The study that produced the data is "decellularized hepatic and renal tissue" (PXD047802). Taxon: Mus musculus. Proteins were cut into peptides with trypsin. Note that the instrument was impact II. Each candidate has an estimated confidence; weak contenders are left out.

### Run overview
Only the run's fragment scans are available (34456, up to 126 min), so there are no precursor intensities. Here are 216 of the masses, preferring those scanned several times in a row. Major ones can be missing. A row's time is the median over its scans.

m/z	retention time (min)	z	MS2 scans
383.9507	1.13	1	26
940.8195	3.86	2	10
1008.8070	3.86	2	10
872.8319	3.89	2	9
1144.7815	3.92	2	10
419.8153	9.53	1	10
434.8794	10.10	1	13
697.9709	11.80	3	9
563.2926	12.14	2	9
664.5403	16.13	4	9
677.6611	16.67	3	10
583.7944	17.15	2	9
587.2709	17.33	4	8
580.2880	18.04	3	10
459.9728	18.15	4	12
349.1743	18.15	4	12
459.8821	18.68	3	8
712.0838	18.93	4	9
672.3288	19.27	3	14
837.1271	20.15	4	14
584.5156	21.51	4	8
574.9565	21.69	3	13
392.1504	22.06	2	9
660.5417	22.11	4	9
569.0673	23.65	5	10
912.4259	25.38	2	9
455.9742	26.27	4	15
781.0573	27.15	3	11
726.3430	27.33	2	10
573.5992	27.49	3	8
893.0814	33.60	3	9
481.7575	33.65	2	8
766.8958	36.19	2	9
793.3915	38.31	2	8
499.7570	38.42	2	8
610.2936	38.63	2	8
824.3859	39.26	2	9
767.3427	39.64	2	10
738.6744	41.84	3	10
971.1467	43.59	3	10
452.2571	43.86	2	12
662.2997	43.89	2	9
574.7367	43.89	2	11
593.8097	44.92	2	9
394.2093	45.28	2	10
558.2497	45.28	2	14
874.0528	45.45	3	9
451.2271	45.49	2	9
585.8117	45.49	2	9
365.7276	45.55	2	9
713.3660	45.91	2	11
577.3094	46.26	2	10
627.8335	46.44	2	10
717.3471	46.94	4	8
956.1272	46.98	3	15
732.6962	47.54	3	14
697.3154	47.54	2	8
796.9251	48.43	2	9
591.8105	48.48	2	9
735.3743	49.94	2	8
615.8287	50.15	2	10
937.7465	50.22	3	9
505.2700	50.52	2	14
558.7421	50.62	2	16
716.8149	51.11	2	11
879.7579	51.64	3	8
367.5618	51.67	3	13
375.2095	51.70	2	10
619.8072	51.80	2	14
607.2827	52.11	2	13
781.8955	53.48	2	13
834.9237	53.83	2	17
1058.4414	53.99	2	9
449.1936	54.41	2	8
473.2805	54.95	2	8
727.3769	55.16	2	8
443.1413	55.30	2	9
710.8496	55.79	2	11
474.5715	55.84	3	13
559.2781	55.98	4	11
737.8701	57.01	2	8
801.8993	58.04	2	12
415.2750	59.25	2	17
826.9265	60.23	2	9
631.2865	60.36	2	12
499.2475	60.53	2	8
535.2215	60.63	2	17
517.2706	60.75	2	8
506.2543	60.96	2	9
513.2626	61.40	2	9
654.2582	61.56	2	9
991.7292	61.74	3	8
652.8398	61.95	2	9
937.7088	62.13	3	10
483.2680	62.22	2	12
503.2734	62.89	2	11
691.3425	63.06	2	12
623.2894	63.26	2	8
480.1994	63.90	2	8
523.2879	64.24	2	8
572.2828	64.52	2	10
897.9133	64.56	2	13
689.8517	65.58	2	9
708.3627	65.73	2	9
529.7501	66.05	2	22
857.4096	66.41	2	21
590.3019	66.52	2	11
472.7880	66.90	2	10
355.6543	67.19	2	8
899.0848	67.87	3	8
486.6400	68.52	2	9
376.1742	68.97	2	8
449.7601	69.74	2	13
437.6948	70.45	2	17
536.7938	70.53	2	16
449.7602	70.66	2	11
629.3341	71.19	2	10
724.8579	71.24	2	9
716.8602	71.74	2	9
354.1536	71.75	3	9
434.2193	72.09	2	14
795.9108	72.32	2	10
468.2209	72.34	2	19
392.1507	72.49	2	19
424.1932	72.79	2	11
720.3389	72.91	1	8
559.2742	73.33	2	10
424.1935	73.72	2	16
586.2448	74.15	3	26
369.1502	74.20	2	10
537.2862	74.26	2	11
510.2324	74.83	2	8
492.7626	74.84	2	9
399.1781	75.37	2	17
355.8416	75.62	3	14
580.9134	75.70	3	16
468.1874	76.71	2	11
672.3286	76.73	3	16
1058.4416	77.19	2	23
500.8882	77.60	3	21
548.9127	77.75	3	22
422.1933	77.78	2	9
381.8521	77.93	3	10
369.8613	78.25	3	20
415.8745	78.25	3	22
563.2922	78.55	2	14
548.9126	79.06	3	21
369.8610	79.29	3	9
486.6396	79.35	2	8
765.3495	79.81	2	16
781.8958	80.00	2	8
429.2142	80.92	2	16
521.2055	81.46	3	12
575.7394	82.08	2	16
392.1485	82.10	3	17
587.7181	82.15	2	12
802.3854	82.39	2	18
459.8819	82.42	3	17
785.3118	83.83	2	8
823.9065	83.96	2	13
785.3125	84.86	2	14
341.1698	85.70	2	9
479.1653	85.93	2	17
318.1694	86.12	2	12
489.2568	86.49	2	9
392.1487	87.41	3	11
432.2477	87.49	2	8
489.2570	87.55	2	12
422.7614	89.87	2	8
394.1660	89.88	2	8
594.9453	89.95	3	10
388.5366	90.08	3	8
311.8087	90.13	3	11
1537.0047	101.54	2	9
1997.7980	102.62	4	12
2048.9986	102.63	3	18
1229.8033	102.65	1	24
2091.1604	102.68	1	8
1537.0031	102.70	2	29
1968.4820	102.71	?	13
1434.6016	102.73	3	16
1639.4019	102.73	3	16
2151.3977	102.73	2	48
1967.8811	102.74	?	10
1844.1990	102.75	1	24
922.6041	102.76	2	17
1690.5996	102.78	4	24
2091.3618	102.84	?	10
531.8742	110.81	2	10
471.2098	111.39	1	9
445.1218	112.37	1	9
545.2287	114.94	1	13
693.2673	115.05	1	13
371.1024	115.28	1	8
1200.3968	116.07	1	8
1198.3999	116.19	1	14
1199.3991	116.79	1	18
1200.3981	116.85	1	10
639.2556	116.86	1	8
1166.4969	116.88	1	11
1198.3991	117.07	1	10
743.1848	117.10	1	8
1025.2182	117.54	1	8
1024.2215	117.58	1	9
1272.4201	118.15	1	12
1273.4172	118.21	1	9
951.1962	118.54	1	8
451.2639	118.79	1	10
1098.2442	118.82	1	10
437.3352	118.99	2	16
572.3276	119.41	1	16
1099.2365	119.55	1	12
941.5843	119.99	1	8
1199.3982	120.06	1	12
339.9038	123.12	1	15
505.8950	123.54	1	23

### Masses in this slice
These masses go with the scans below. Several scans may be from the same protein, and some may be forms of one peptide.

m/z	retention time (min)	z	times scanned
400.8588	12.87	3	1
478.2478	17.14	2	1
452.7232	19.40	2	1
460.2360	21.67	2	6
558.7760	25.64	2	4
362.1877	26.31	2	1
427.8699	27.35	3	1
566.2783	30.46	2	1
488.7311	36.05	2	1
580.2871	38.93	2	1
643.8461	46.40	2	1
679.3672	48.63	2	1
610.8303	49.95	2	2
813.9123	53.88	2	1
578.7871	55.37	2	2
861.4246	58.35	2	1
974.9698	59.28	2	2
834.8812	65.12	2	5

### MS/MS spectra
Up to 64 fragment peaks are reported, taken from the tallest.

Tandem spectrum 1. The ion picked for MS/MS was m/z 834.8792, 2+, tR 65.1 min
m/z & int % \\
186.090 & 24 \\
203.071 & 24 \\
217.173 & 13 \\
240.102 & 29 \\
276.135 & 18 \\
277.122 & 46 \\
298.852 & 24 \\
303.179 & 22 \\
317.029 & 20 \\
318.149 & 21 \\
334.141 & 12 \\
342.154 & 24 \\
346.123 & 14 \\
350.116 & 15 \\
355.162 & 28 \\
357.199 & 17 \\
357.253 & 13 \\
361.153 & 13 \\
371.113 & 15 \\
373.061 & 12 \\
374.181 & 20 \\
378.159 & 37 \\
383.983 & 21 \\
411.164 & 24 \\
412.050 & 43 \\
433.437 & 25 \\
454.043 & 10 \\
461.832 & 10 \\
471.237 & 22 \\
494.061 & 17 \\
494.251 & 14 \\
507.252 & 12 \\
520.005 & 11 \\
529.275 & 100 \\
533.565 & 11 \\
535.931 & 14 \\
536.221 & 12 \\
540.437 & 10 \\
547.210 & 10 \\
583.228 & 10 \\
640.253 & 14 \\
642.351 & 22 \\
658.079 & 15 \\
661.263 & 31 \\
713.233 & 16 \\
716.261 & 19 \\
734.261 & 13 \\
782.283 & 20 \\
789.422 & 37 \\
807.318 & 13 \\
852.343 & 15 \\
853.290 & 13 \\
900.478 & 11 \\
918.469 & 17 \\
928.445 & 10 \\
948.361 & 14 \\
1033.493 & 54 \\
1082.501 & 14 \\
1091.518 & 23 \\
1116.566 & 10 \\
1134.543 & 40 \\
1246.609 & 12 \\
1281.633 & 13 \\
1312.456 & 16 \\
Rank 1: DSGQFTDEFLPEQR
Assignment confidence: high
From: Nidogen-2 (Nid2, O88322)
Identified fragments: 303.18 y_2, 529.28 y_4, 642.35 y_5, 789.42 y_6, 918.47 y_7, 1033.49 y_8, 1134.54 y_9, 1281.63 y_10, 371.11 b_4-17, 734.26 b_7-17, 346.12 internal TDE, 355.16 internal PEQ

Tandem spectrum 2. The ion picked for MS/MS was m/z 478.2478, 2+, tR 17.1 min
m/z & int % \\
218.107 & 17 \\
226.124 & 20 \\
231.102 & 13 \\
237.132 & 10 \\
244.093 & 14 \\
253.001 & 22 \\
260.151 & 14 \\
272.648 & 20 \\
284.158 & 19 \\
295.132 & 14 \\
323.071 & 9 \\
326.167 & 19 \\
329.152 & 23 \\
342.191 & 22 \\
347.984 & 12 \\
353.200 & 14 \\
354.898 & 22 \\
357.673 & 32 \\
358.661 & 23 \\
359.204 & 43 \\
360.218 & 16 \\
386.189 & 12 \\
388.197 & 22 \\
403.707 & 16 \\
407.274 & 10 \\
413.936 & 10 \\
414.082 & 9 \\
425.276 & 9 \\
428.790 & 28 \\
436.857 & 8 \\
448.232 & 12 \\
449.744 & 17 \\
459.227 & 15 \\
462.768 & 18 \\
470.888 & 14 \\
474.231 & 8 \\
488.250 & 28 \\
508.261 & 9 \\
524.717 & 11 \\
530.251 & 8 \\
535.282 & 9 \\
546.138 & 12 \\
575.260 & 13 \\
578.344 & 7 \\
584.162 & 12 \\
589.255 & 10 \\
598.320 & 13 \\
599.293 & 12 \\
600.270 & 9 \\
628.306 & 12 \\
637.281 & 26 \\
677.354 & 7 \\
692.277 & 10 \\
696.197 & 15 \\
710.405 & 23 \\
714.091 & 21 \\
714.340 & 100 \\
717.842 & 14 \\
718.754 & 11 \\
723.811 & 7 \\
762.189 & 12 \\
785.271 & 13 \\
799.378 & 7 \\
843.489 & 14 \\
Rank 1: LQPEEPSR
Assignment confidence: low
From: Laminin subunit alpha-5 (Lama5, Q61001), if the peptide is right
Identified fragments: 359.20 y_3, 488.25 y_4, 714.34 y_6, 357.67 y_6^2+, 600.27 y_5-17

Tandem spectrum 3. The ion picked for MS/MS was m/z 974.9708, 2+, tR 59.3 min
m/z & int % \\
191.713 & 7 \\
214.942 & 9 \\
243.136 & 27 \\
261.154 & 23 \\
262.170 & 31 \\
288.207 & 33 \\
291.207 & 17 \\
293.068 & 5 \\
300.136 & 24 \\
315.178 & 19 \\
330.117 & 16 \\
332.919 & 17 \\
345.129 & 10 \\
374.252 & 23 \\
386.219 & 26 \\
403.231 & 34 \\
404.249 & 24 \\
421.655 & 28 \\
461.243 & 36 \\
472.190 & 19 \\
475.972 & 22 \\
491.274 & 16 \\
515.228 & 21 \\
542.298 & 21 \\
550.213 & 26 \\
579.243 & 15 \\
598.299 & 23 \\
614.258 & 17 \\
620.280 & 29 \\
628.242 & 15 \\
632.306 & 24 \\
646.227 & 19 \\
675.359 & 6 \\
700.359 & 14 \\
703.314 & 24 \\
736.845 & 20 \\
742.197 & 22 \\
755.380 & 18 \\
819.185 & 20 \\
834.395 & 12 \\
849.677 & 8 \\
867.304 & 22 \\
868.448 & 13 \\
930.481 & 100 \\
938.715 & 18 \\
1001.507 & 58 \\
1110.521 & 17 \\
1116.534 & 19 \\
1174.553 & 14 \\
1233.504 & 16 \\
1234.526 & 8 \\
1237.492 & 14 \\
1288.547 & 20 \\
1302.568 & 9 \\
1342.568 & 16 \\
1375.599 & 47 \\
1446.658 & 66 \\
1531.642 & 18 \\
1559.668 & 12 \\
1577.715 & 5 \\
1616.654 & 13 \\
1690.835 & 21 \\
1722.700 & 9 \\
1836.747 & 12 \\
Rank 1: LFLEASDGDAPGTANSDLR
Assignment confidence: fairly high
From: Cadherin-16 (Cdh16, O88338)
Identified fragments: 288.21 y_2, 403.23 y_3, 675.36 y_6, 930.48 y_9, 1001.51 y_10, 1375.60 y_14, 1446.66 y_15, 374.25 b_3, 1116.53 b_11, 461.24 internal FLEA

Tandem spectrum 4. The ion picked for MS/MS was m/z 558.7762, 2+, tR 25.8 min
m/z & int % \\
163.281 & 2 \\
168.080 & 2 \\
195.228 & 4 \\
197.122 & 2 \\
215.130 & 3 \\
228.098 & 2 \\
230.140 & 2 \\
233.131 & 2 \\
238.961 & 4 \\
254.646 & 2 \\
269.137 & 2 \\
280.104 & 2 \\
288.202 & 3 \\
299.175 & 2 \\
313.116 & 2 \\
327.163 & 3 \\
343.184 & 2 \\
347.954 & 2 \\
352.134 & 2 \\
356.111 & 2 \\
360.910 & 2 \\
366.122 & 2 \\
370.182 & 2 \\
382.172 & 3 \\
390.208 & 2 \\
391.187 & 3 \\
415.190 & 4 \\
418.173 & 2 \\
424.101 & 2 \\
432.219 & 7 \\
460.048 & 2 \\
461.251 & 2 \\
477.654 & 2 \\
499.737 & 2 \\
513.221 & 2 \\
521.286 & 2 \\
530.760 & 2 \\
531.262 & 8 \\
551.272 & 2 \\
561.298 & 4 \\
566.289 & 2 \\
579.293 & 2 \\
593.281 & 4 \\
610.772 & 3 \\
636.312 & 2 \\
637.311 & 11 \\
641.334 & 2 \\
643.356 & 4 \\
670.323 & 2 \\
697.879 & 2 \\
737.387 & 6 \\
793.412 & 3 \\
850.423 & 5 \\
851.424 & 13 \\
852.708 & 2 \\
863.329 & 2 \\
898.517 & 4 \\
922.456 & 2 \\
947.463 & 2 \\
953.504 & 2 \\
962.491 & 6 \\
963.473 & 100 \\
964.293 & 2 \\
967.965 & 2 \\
Rank 1: GPP[+15.9949]GGVGFP[+15.9949]GSR
Assignment confidence: very low
From: Collagen alpha-1(IV) chain (Col4a1, P02463), if the peptide is right
Identified fragments: 432.22 y_4, 579.29 y_5, 636.31 y_6, 382.17 b_5, 415.19 y_4-17

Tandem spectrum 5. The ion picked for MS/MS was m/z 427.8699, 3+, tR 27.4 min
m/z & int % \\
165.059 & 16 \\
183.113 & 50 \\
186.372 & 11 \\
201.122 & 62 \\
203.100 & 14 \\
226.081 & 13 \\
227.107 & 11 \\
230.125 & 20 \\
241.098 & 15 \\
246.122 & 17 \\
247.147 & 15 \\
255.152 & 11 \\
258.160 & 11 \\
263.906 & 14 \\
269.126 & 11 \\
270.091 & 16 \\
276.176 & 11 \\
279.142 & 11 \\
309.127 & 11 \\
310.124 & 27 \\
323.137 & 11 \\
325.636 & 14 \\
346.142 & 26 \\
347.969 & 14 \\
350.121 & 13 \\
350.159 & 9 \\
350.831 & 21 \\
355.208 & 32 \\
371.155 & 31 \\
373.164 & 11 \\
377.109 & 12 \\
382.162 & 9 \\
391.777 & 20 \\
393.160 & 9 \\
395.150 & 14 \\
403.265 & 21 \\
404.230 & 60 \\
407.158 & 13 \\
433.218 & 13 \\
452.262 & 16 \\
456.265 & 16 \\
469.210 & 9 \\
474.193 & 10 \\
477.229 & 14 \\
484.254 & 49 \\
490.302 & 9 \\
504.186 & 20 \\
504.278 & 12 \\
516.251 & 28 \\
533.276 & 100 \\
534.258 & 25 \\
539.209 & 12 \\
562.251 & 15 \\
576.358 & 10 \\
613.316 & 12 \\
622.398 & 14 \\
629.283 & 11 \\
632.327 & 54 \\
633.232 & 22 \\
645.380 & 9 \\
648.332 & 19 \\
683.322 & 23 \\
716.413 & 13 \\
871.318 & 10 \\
Rank 1: FMNQEVETQR
Assignment confidence: fairly high
From: Laminin subunit alpha-5 (Lama5, Q61001)
Identified fragments: 404.23 y_3, 533.28 y_4, 632.33 y_5, 393.16 b_3, 516.25 y_4-17, 504.19 b_4-17, 633.23 b_5-17

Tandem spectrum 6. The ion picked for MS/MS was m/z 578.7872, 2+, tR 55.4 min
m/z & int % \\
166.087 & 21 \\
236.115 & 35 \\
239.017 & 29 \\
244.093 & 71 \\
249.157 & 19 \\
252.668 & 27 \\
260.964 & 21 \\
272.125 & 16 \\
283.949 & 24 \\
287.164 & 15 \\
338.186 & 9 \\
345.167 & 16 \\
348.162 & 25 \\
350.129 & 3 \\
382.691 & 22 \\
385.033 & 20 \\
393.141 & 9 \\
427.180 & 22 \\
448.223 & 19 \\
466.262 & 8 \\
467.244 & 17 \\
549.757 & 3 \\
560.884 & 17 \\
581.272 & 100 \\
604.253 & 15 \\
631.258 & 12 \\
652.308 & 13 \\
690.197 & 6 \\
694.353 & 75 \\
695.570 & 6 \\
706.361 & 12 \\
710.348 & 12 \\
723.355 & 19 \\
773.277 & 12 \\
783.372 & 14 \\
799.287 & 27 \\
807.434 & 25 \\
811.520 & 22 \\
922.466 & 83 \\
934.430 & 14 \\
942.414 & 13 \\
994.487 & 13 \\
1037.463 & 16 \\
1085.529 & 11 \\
Rank 1: AYDILDQYR
Assignment confidence: high
From: Glutathione S-transferase Mu 1 (Gstm1, P10649) (or a close relative)
Identified fragments: 338.19 y_2, 581.27 y_4, 694.35 y_5, 807.43 y_6, 922.47 y_7, 1085.53 y_8, 350.13 b_3

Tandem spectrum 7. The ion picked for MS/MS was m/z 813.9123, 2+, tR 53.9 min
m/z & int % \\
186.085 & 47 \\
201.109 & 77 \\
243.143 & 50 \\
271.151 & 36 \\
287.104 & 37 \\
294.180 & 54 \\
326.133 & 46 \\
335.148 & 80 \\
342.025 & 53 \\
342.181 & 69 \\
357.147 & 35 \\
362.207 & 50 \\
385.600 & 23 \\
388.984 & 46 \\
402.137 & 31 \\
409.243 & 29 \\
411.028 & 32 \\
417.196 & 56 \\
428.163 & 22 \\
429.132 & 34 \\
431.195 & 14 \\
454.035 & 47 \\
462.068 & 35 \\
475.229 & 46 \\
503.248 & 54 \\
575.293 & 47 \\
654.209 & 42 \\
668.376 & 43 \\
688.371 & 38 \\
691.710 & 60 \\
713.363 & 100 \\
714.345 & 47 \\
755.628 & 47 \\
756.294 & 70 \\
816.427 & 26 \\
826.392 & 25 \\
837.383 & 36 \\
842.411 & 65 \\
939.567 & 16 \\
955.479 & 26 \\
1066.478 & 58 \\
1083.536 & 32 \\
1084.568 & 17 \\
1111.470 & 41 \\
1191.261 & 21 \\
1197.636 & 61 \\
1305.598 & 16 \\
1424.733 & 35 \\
Rank 1: TTPMLQLQPEEPSR
Assignment confidence: fairly high
From: Laminin subunit alpha-5 (Lama5, Q61001)
Identified fragments: 714.35 y_6, 842.41 y_7, 955.48 y_8, 1083.54 y_9, 1424.73 y_12, 431.20 b_4, 342.18 y_3-17

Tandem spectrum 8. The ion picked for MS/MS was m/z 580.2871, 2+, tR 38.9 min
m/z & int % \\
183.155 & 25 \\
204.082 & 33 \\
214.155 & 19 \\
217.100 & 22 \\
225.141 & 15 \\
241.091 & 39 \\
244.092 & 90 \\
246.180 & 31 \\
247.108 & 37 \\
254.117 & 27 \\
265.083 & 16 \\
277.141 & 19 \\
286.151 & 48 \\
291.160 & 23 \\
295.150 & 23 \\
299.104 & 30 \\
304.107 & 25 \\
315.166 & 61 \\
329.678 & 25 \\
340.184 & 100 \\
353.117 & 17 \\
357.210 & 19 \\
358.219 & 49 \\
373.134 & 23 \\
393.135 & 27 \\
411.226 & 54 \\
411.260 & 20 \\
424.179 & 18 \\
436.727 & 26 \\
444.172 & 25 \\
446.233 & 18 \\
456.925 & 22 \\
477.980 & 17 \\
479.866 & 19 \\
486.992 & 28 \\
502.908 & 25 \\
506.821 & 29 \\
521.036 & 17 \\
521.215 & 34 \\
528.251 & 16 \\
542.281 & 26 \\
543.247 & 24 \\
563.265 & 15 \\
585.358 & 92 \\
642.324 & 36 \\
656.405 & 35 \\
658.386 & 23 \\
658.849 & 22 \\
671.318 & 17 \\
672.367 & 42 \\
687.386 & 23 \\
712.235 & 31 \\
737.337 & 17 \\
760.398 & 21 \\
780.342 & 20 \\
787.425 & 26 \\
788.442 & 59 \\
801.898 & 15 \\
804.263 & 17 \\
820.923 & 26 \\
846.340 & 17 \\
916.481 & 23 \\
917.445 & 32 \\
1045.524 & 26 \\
Rank 1: NEEMAPIEVK
Assignment confidence: high
From: 3-ketoacyl-CoA thiolase, mitochondrial (Acaa2, Q8BWT1)
Identified fragments: 246.18 y_2, 585.36 y_5, 656.41 y_6, 787.43 y_7, 916.48 y_8, 1045.52 y_9, 244.09 b_2, 373.13 b_3, 357.21 y_3-18

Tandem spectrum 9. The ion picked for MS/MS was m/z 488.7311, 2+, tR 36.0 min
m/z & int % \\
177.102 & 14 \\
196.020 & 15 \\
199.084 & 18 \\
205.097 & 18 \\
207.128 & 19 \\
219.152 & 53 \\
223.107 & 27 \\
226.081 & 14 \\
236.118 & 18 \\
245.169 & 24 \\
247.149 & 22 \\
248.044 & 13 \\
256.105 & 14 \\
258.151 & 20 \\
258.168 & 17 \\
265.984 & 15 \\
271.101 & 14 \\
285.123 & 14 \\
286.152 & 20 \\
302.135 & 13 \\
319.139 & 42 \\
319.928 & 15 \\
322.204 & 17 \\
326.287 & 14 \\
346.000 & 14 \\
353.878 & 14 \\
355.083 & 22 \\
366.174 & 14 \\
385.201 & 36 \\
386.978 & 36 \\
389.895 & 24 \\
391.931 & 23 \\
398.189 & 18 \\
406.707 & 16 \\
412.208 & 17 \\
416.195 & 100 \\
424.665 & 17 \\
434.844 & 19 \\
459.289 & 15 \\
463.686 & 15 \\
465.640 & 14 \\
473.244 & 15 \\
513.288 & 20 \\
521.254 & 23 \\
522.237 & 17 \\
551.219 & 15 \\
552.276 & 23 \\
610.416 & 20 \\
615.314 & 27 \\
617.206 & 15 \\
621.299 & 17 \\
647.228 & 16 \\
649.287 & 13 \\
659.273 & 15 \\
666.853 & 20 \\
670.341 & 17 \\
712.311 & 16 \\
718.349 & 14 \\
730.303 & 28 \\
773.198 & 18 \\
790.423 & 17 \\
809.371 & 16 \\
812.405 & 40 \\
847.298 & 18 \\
Rank 1: VFADGAPHY
Assignment confidence: fairly high
From: Laminin subunit alpha-5 (Lama5, Q61001)
Identified fragments: 319.14 y_2, 416.20 y_3, 659.27 y_6, 730.30 y_7, 247.15 b_2, 398.19 b_8^2+, 712.31 y_7-18, 219.15 a_2

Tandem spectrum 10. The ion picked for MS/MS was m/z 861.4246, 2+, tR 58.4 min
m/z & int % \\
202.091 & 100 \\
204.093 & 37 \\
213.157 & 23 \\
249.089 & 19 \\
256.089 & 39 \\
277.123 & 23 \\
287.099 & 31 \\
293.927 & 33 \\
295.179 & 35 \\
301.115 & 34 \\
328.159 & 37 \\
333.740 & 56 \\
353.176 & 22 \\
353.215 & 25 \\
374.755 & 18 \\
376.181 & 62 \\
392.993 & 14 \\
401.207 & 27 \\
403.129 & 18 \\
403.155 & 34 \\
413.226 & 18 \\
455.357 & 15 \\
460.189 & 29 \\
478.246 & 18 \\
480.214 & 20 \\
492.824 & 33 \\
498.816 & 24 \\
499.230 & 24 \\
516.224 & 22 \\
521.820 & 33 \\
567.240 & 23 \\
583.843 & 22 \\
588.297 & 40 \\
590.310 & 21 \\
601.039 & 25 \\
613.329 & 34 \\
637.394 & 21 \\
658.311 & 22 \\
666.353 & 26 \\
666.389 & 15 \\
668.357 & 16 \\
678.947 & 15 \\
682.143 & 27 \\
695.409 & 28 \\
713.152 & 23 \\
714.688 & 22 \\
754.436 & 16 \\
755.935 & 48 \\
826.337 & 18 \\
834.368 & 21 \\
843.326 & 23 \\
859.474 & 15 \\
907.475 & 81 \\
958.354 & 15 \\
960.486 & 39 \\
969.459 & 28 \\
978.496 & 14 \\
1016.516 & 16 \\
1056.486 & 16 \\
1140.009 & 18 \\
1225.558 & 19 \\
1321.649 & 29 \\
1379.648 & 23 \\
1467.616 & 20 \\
Rank 1: LSAEDLDAPGSPNSHIV
Assignment confidence: low
From: Cadherin-16 (Cdh16, O88338), if the peptide is right
Identified fragments: 666.35 y_6, 907.48 y_9, 978.50 y_10, 1321.65 y_13, 401.21 b_4, 516.22 b_5, 969.46 b_10, 1056.49 b_11, 960.49 y_10-18

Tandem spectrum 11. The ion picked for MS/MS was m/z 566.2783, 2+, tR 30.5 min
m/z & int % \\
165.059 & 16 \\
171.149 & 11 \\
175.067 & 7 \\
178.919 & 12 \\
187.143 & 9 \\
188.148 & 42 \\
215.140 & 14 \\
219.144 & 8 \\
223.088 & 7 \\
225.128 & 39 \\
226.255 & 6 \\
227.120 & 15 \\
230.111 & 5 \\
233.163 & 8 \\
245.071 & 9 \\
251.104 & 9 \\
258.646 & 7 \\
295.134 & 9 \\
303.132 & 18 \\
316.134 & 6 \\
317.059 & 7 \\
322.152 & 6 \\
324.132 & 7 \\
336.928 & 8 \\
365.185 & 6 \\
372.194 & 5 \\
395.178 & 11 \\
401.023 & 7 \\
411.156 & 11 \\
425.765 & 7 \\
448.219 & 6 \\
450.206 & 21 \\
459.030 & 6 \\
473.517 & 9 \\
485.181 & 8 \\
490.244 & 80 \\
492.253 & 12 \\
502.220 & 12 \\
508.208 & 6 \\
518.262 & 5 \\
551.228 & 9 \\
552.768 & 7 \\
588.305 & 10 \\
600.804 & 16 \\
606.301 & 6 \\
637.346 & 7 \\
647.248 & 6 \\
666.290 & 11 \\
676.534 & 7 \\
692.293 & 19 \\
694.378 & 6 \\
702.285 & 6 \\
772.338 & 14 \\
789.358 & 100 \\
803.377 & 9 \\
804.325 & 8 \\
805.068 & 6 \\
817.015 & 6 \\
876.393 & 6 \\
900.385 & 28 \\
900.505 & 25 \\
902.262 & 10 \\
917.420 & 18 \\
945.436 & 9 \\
Rank 1: TIQPSDPMSR
Assignment confidence: medium
From: Cadherin-16 (Cdh16, O88338), if the peptide is right
Identified fragments: 490.24 y_4, 692.29 y_6, 789.36 y_7, 395.18 y_7^2+, 917.42 y_8, 215.14 b_2, 772.34 y_7-17, 900.39 y_8-17, 450.21 y_8-18^2+, 187.14 a_2, 316.13 internal PMS

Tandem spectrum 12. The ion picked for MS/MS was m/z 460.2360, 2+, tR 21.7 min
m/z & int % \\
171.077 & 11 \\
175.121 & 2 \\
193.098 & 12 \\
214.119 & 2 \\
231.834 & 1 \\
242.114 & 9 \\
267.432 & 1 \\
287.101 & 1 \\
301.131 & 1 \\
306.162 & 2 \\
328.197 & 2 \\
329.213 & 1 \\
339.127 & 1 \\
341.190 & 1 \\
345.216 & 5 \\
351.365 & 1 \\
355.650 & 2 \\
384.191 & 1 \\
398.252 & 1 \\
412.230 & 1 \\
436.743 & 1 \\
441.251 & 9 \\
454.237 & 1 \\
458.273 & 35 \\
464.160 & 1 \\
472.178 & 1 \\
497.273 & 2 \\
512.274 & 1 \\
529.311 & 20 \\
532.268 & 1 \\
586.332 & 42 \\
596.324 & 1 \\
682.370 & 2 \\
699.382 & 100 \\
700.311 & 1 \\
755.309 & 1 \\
Rank 1: GYP[+15.9949]GAP[+15.9949]GLR
Assignment confidence: medium
From: Collagen alpha-1(IV) chain (Col4a1, P02463), if the peptide is right
Identified fragments: 175.12 y_1, 458.27 y_4, 529.31 y_5, 586.33 y_6, 699.38 y_7, 328.20 y_3-17, 441.25 y_4-17, 193.10 a_2, 171.08 internal P[+15.9949]G, 242.11 internal P[+15.9949]GA

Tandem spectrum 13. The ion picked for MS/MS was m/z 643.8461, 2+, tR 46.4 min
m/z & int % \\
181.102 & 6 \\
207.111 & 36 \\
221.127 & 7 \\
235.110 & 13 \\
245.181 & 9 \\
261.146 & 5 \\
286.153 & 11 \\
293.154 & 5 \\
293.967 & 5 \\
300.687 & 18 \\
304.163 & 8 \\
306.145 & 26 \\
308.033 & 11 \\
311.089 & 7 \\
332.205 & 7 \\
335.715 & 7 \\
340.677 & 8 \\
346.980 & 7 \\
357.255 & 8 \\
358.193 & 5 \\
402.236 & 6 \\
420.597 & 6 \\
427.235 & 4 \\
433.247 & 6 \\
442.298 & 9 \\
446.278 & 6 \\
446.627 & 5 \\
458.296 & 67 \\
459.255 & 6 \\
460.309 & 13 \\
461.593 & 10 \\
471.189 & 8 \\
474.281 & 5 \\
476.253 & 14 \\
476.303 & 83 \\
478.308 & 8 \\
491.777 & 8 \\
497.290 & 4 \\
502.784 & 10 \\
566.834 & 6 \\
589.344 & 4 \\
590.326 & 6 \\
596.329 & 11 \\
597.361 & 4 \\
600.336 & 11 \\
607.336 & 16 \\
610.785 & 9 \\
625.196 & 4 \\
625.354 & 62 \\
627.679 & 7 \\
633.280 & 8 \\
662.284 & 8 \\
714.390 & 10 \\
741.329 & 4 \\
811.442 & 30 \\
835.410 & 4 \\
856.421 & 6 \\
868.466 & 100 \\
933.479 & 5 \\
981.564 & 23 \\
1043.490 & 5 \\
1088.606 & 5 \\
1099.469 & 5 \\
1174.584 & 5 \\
Rank 1: SFALGPNPTVQR
Assignment confidence: high
From: Cadherin-16 (Cdh16, O88338)
Identified fragments: 600.34 y_5, 714.39 y_6, 811.44 y_7, 868.47 y_8, 981.56 y_9, 235.11 b_2, 306.15 b_3, 476.25 b_5, 286.15 y_2-17, 207.11 a_2

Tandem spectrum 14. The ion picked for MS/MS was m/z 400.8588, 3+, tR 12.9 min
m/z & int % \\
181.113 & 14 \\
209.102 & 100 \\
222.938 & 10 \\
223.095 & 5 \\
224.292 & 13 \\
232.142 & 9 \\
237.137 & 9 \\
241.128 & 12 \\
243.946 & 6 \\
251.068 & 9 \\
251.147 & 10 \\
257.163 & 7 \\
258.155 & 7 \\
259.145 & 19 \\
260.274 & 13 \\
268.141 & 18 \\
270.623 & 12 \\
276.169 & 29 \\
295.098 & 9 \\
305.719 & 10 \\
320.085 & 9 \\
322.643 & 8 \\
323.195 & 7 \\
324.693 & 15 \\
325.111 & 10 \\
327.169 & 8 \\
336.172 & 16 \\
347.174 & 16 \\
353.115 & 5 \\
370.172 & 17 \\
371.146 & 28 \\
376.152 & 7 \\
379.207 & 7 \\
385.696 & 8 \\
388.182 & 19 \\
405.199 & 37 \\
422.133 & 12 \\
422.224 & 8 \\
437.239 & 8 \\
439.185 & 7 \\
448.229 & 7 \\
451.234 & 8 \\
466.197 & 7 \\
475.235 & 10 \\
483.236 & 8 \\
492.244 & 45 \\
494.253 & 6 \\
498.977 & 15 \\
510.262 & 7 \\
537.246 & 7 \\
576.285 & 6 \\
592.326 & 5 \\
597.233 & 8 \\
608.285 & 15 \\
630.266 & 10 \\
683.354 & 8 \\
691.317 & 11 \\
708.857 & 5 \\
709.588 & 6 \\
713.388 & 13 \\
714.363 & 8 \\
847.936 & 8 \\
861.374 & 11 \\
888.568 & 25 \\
Rank 1: AHIGNDTSETR
Assignment confidence: high
From: Protein-glutamine gamma-glutamyltransferase 2 (Tgm2, P21981)
Identified fragments: 276.17 y_2, 492.24 y_4, 209.10 b_2, 379.21 b_4, 608.29 b_6, 258.16 y_2-18, 259.15 y_2-17, 388.18 y_3-17, 861.37 y_8-18, 475.24 b_5-18, 691.32 b_7-18, 181.11 a_2

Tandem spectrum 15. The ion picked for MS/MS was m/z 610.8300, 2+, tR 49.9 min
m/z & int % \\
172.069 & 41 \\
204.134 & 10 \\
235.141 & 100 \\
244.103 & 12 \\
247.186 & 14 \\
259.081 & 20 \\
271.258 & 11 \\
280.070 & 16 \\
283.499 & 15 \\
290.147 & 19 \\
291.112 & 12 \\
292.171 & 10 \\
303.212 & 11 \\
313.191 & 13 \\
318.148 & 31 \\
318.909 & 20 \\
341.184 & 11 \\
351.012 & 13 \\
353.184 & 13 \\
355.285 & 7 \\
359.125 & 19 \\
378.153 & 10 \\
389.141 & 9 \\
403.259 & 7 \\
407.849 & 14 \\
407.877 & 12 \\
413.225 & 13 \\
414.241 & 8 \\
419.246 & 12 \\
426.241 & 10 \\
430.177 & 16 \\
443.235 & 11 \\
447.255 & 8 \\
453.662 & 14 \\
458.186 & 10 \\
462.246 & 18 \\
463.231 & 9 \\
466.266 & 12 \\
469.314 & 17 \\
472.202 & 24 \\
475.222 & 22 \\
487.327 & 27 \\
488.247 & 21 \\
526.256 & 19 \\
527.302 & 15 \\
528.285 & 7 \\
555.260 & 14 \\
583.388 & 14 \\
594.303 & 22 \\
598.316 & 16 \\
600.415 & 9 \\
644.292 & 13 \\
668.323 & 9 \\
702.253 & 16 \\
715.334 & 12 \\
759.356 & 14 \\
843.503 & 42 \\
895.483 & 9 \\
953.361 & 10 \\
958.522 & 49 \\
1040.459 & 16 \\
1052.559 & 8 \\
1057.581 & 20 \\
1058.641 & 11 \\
Rank 1: YVDDQLQLVK
Assignment confidence: high
From: Laminin subunit alpha-5 (Lama5, Q61001)
Identified fragments: 487.33 y_4, 600.42 y_5, 843.50 y_7, 958.52 y_8, 1057.58 y_9, 469.31 y_4-18, 583.39 y_5-17, 235.14 a_2

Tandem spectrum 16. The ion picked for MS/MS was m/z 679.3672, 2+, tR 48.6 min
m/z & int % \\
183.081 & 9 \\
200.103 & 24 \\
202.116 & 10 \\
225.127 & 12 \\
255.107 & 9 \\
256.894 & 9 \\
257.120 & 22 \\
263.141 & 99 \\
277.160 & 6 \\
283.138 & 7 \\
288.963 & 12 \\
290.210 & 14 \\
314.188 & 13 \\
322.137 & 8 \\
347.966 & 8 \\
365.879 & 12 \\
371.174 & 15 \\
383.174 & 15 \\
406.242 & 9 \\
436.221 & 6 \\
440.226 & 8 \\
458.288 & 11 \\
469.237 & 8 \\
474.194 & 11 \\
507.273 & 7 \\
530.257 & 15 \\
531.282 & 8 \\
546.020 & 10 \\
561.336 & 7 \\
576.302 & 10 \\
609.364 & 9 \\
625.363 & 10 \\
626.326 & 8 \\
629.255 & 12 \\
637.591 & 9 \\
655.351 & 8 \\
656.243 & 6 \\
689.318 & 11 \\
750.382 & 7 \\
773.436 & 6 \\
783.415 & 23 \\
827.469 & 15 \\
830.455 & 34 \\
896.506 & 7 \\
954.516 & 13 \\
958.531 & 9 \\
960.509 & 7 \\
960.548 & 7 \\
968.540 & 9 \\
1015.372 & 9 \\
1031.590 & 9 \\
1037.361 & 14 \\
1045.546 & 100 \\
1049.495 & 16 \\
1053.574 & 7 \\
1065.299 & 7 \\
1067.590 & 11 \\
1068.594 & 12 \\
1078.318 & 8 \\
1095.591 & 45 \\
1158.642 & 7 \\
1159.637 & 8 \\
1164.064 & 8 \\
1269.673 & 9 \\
Rank 1: AQLSQGTRPGVPF
Assignment confidence: medium
From: Cadherin-16 (Cdh16, O88338), if the peptide is right
Identified fragments: 263.14 y_2, 773.44 y_7, 830.46 y_8, 1045.55 y_10, 1158.64 y_11, 200.10 b_2, 1095.59 b_11, 655.35 y_6-17, 1269.67 y_12-17, 1159.64 y_11 13C

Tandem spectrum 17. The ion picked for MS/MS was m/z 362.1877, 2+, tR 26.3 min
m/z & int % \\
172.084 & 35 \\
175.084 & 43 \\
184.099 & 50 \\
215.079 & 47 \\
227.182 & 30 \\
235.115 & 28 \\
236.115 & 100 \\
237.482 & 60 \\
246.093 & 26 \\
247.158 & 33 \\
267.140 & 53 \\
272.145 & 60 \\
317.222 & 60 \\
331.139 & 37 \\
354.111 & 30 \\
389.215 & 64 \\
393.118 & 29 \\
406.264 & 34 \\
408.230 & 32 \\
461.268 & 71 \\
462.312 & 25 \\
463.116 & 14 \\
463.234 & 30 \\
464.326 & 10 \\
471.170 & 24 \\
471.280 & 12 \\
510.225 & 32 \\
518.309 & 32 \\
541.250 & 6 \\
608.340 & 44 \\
Rank 1: DFGSGLK
Assignment confidence: fairly high
From: Laminin subunit alpha-5 (Lama5, Q61001)
Identified fragments: 317.22 y_3, 461.27 y_5, 608.34 y_6

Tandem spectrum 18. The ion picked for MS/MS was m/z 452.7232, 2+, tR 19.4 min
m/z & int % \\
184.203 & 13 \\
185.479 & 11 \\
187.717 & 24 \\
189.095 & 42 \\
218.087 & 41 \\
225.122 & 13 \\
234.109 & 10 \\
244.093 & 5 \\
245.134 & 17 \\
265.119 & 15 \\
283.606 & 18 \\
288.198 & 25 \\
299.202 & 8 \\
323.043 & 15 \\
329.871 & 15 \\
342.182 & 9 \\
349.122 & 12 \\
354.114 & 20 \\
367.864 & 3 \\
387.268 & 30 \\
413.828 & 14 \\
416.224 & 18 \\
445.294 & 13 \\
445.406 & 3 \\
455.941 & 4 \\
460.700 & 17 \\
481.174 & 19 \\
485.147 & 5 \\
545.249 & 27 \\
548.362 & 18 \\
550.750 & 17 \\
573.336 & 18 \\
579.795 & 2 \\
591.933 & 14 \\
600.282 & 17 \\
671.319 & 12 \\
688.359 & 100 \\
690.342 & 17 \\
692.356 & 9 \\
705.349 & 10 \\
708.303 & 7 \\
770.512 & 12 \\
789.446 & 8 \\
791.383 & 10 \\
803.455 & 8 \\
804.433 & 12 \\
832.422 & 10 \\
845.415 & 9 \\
Rank 1: SEDEGVLR
Assignment confidence: fairly high
From: Nidogen-2 (Nid2, O88322)
Identified fragments: 288.20 y_2, 387.27 y_3, 573.34 y_5, 688.36 y_6

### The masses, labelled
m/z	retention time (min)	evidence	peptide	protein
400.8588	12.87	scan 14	AHIGNDTSETR	Tgm2
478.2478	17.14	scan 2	LQPEEPSR (only a guess)	Lama5, if the peptide is right
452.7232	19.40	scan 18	SEDEGVLR	Nid2
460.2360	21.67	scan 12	GYP[+15.9949]GAP[+15.9949]GLR (uncertain)	Col4a1, if the peptide is right
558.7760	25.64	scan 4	GPP[+15.9949]GGVGFP[+15.9949]GSR (only a guess)	Col4a1, if the peptide is right
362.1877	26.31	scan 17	DFGSGLK	Lama5
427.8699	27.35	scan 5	FMNQEVETQR	Lama5
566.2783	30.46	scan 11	TIQPSDPMSR (uncertain)	Cdh16, if the peptide is right
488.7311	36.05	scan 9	VFADGAPHY	Lama5
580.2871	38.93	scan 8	NEEMAPIEVK	Acaa2
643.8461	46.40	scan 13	SFALGPNPTVQR	Cdh16
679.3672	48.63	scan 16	AQLSQGTRPGVPF (uncertain)	Cdh16, if the peptide is right
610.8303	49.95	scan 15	YVDDQLQLVK	Lama5
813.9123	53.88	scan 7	TTPMLQLQPEEPSR	Lama5
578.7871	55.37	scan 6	AYDILDQYR	Gstm1 (or a close relative)
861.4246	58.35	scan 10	LSAEDLDAPGSPNSHIV (uncertain)	Cdh16, if the peptide is right
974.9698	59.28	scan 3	LFLEASDGDAPGTANSDLR	Cdh16
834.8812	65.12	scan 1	DSGQFTDEFLPEQR	Nid2

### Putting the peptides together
- Scans 1 and 18: 2 peptides of Nidogen-2 (Nid2, O88322). These scans cover residues 757-764 and 1372-1385 of its 1403 residues.
- Scans 3 and 13: 2 peptides of Cadherin-16 (Cdh16, O88338). These scans cover residues 148-166 and 705-716 of its 830 residues. Scans 10, 11 and 16 may belong here too.
- Scans 5, 7, 9, 15 and 17: 5 peptides of Laminin subunit alpha-5 (Lama5, Q61001). These scans cover residues 3007-3013, 3189-3207, 3220-3229 and 3234-3247 of its 3718 residues. Scan 2 may belong here too.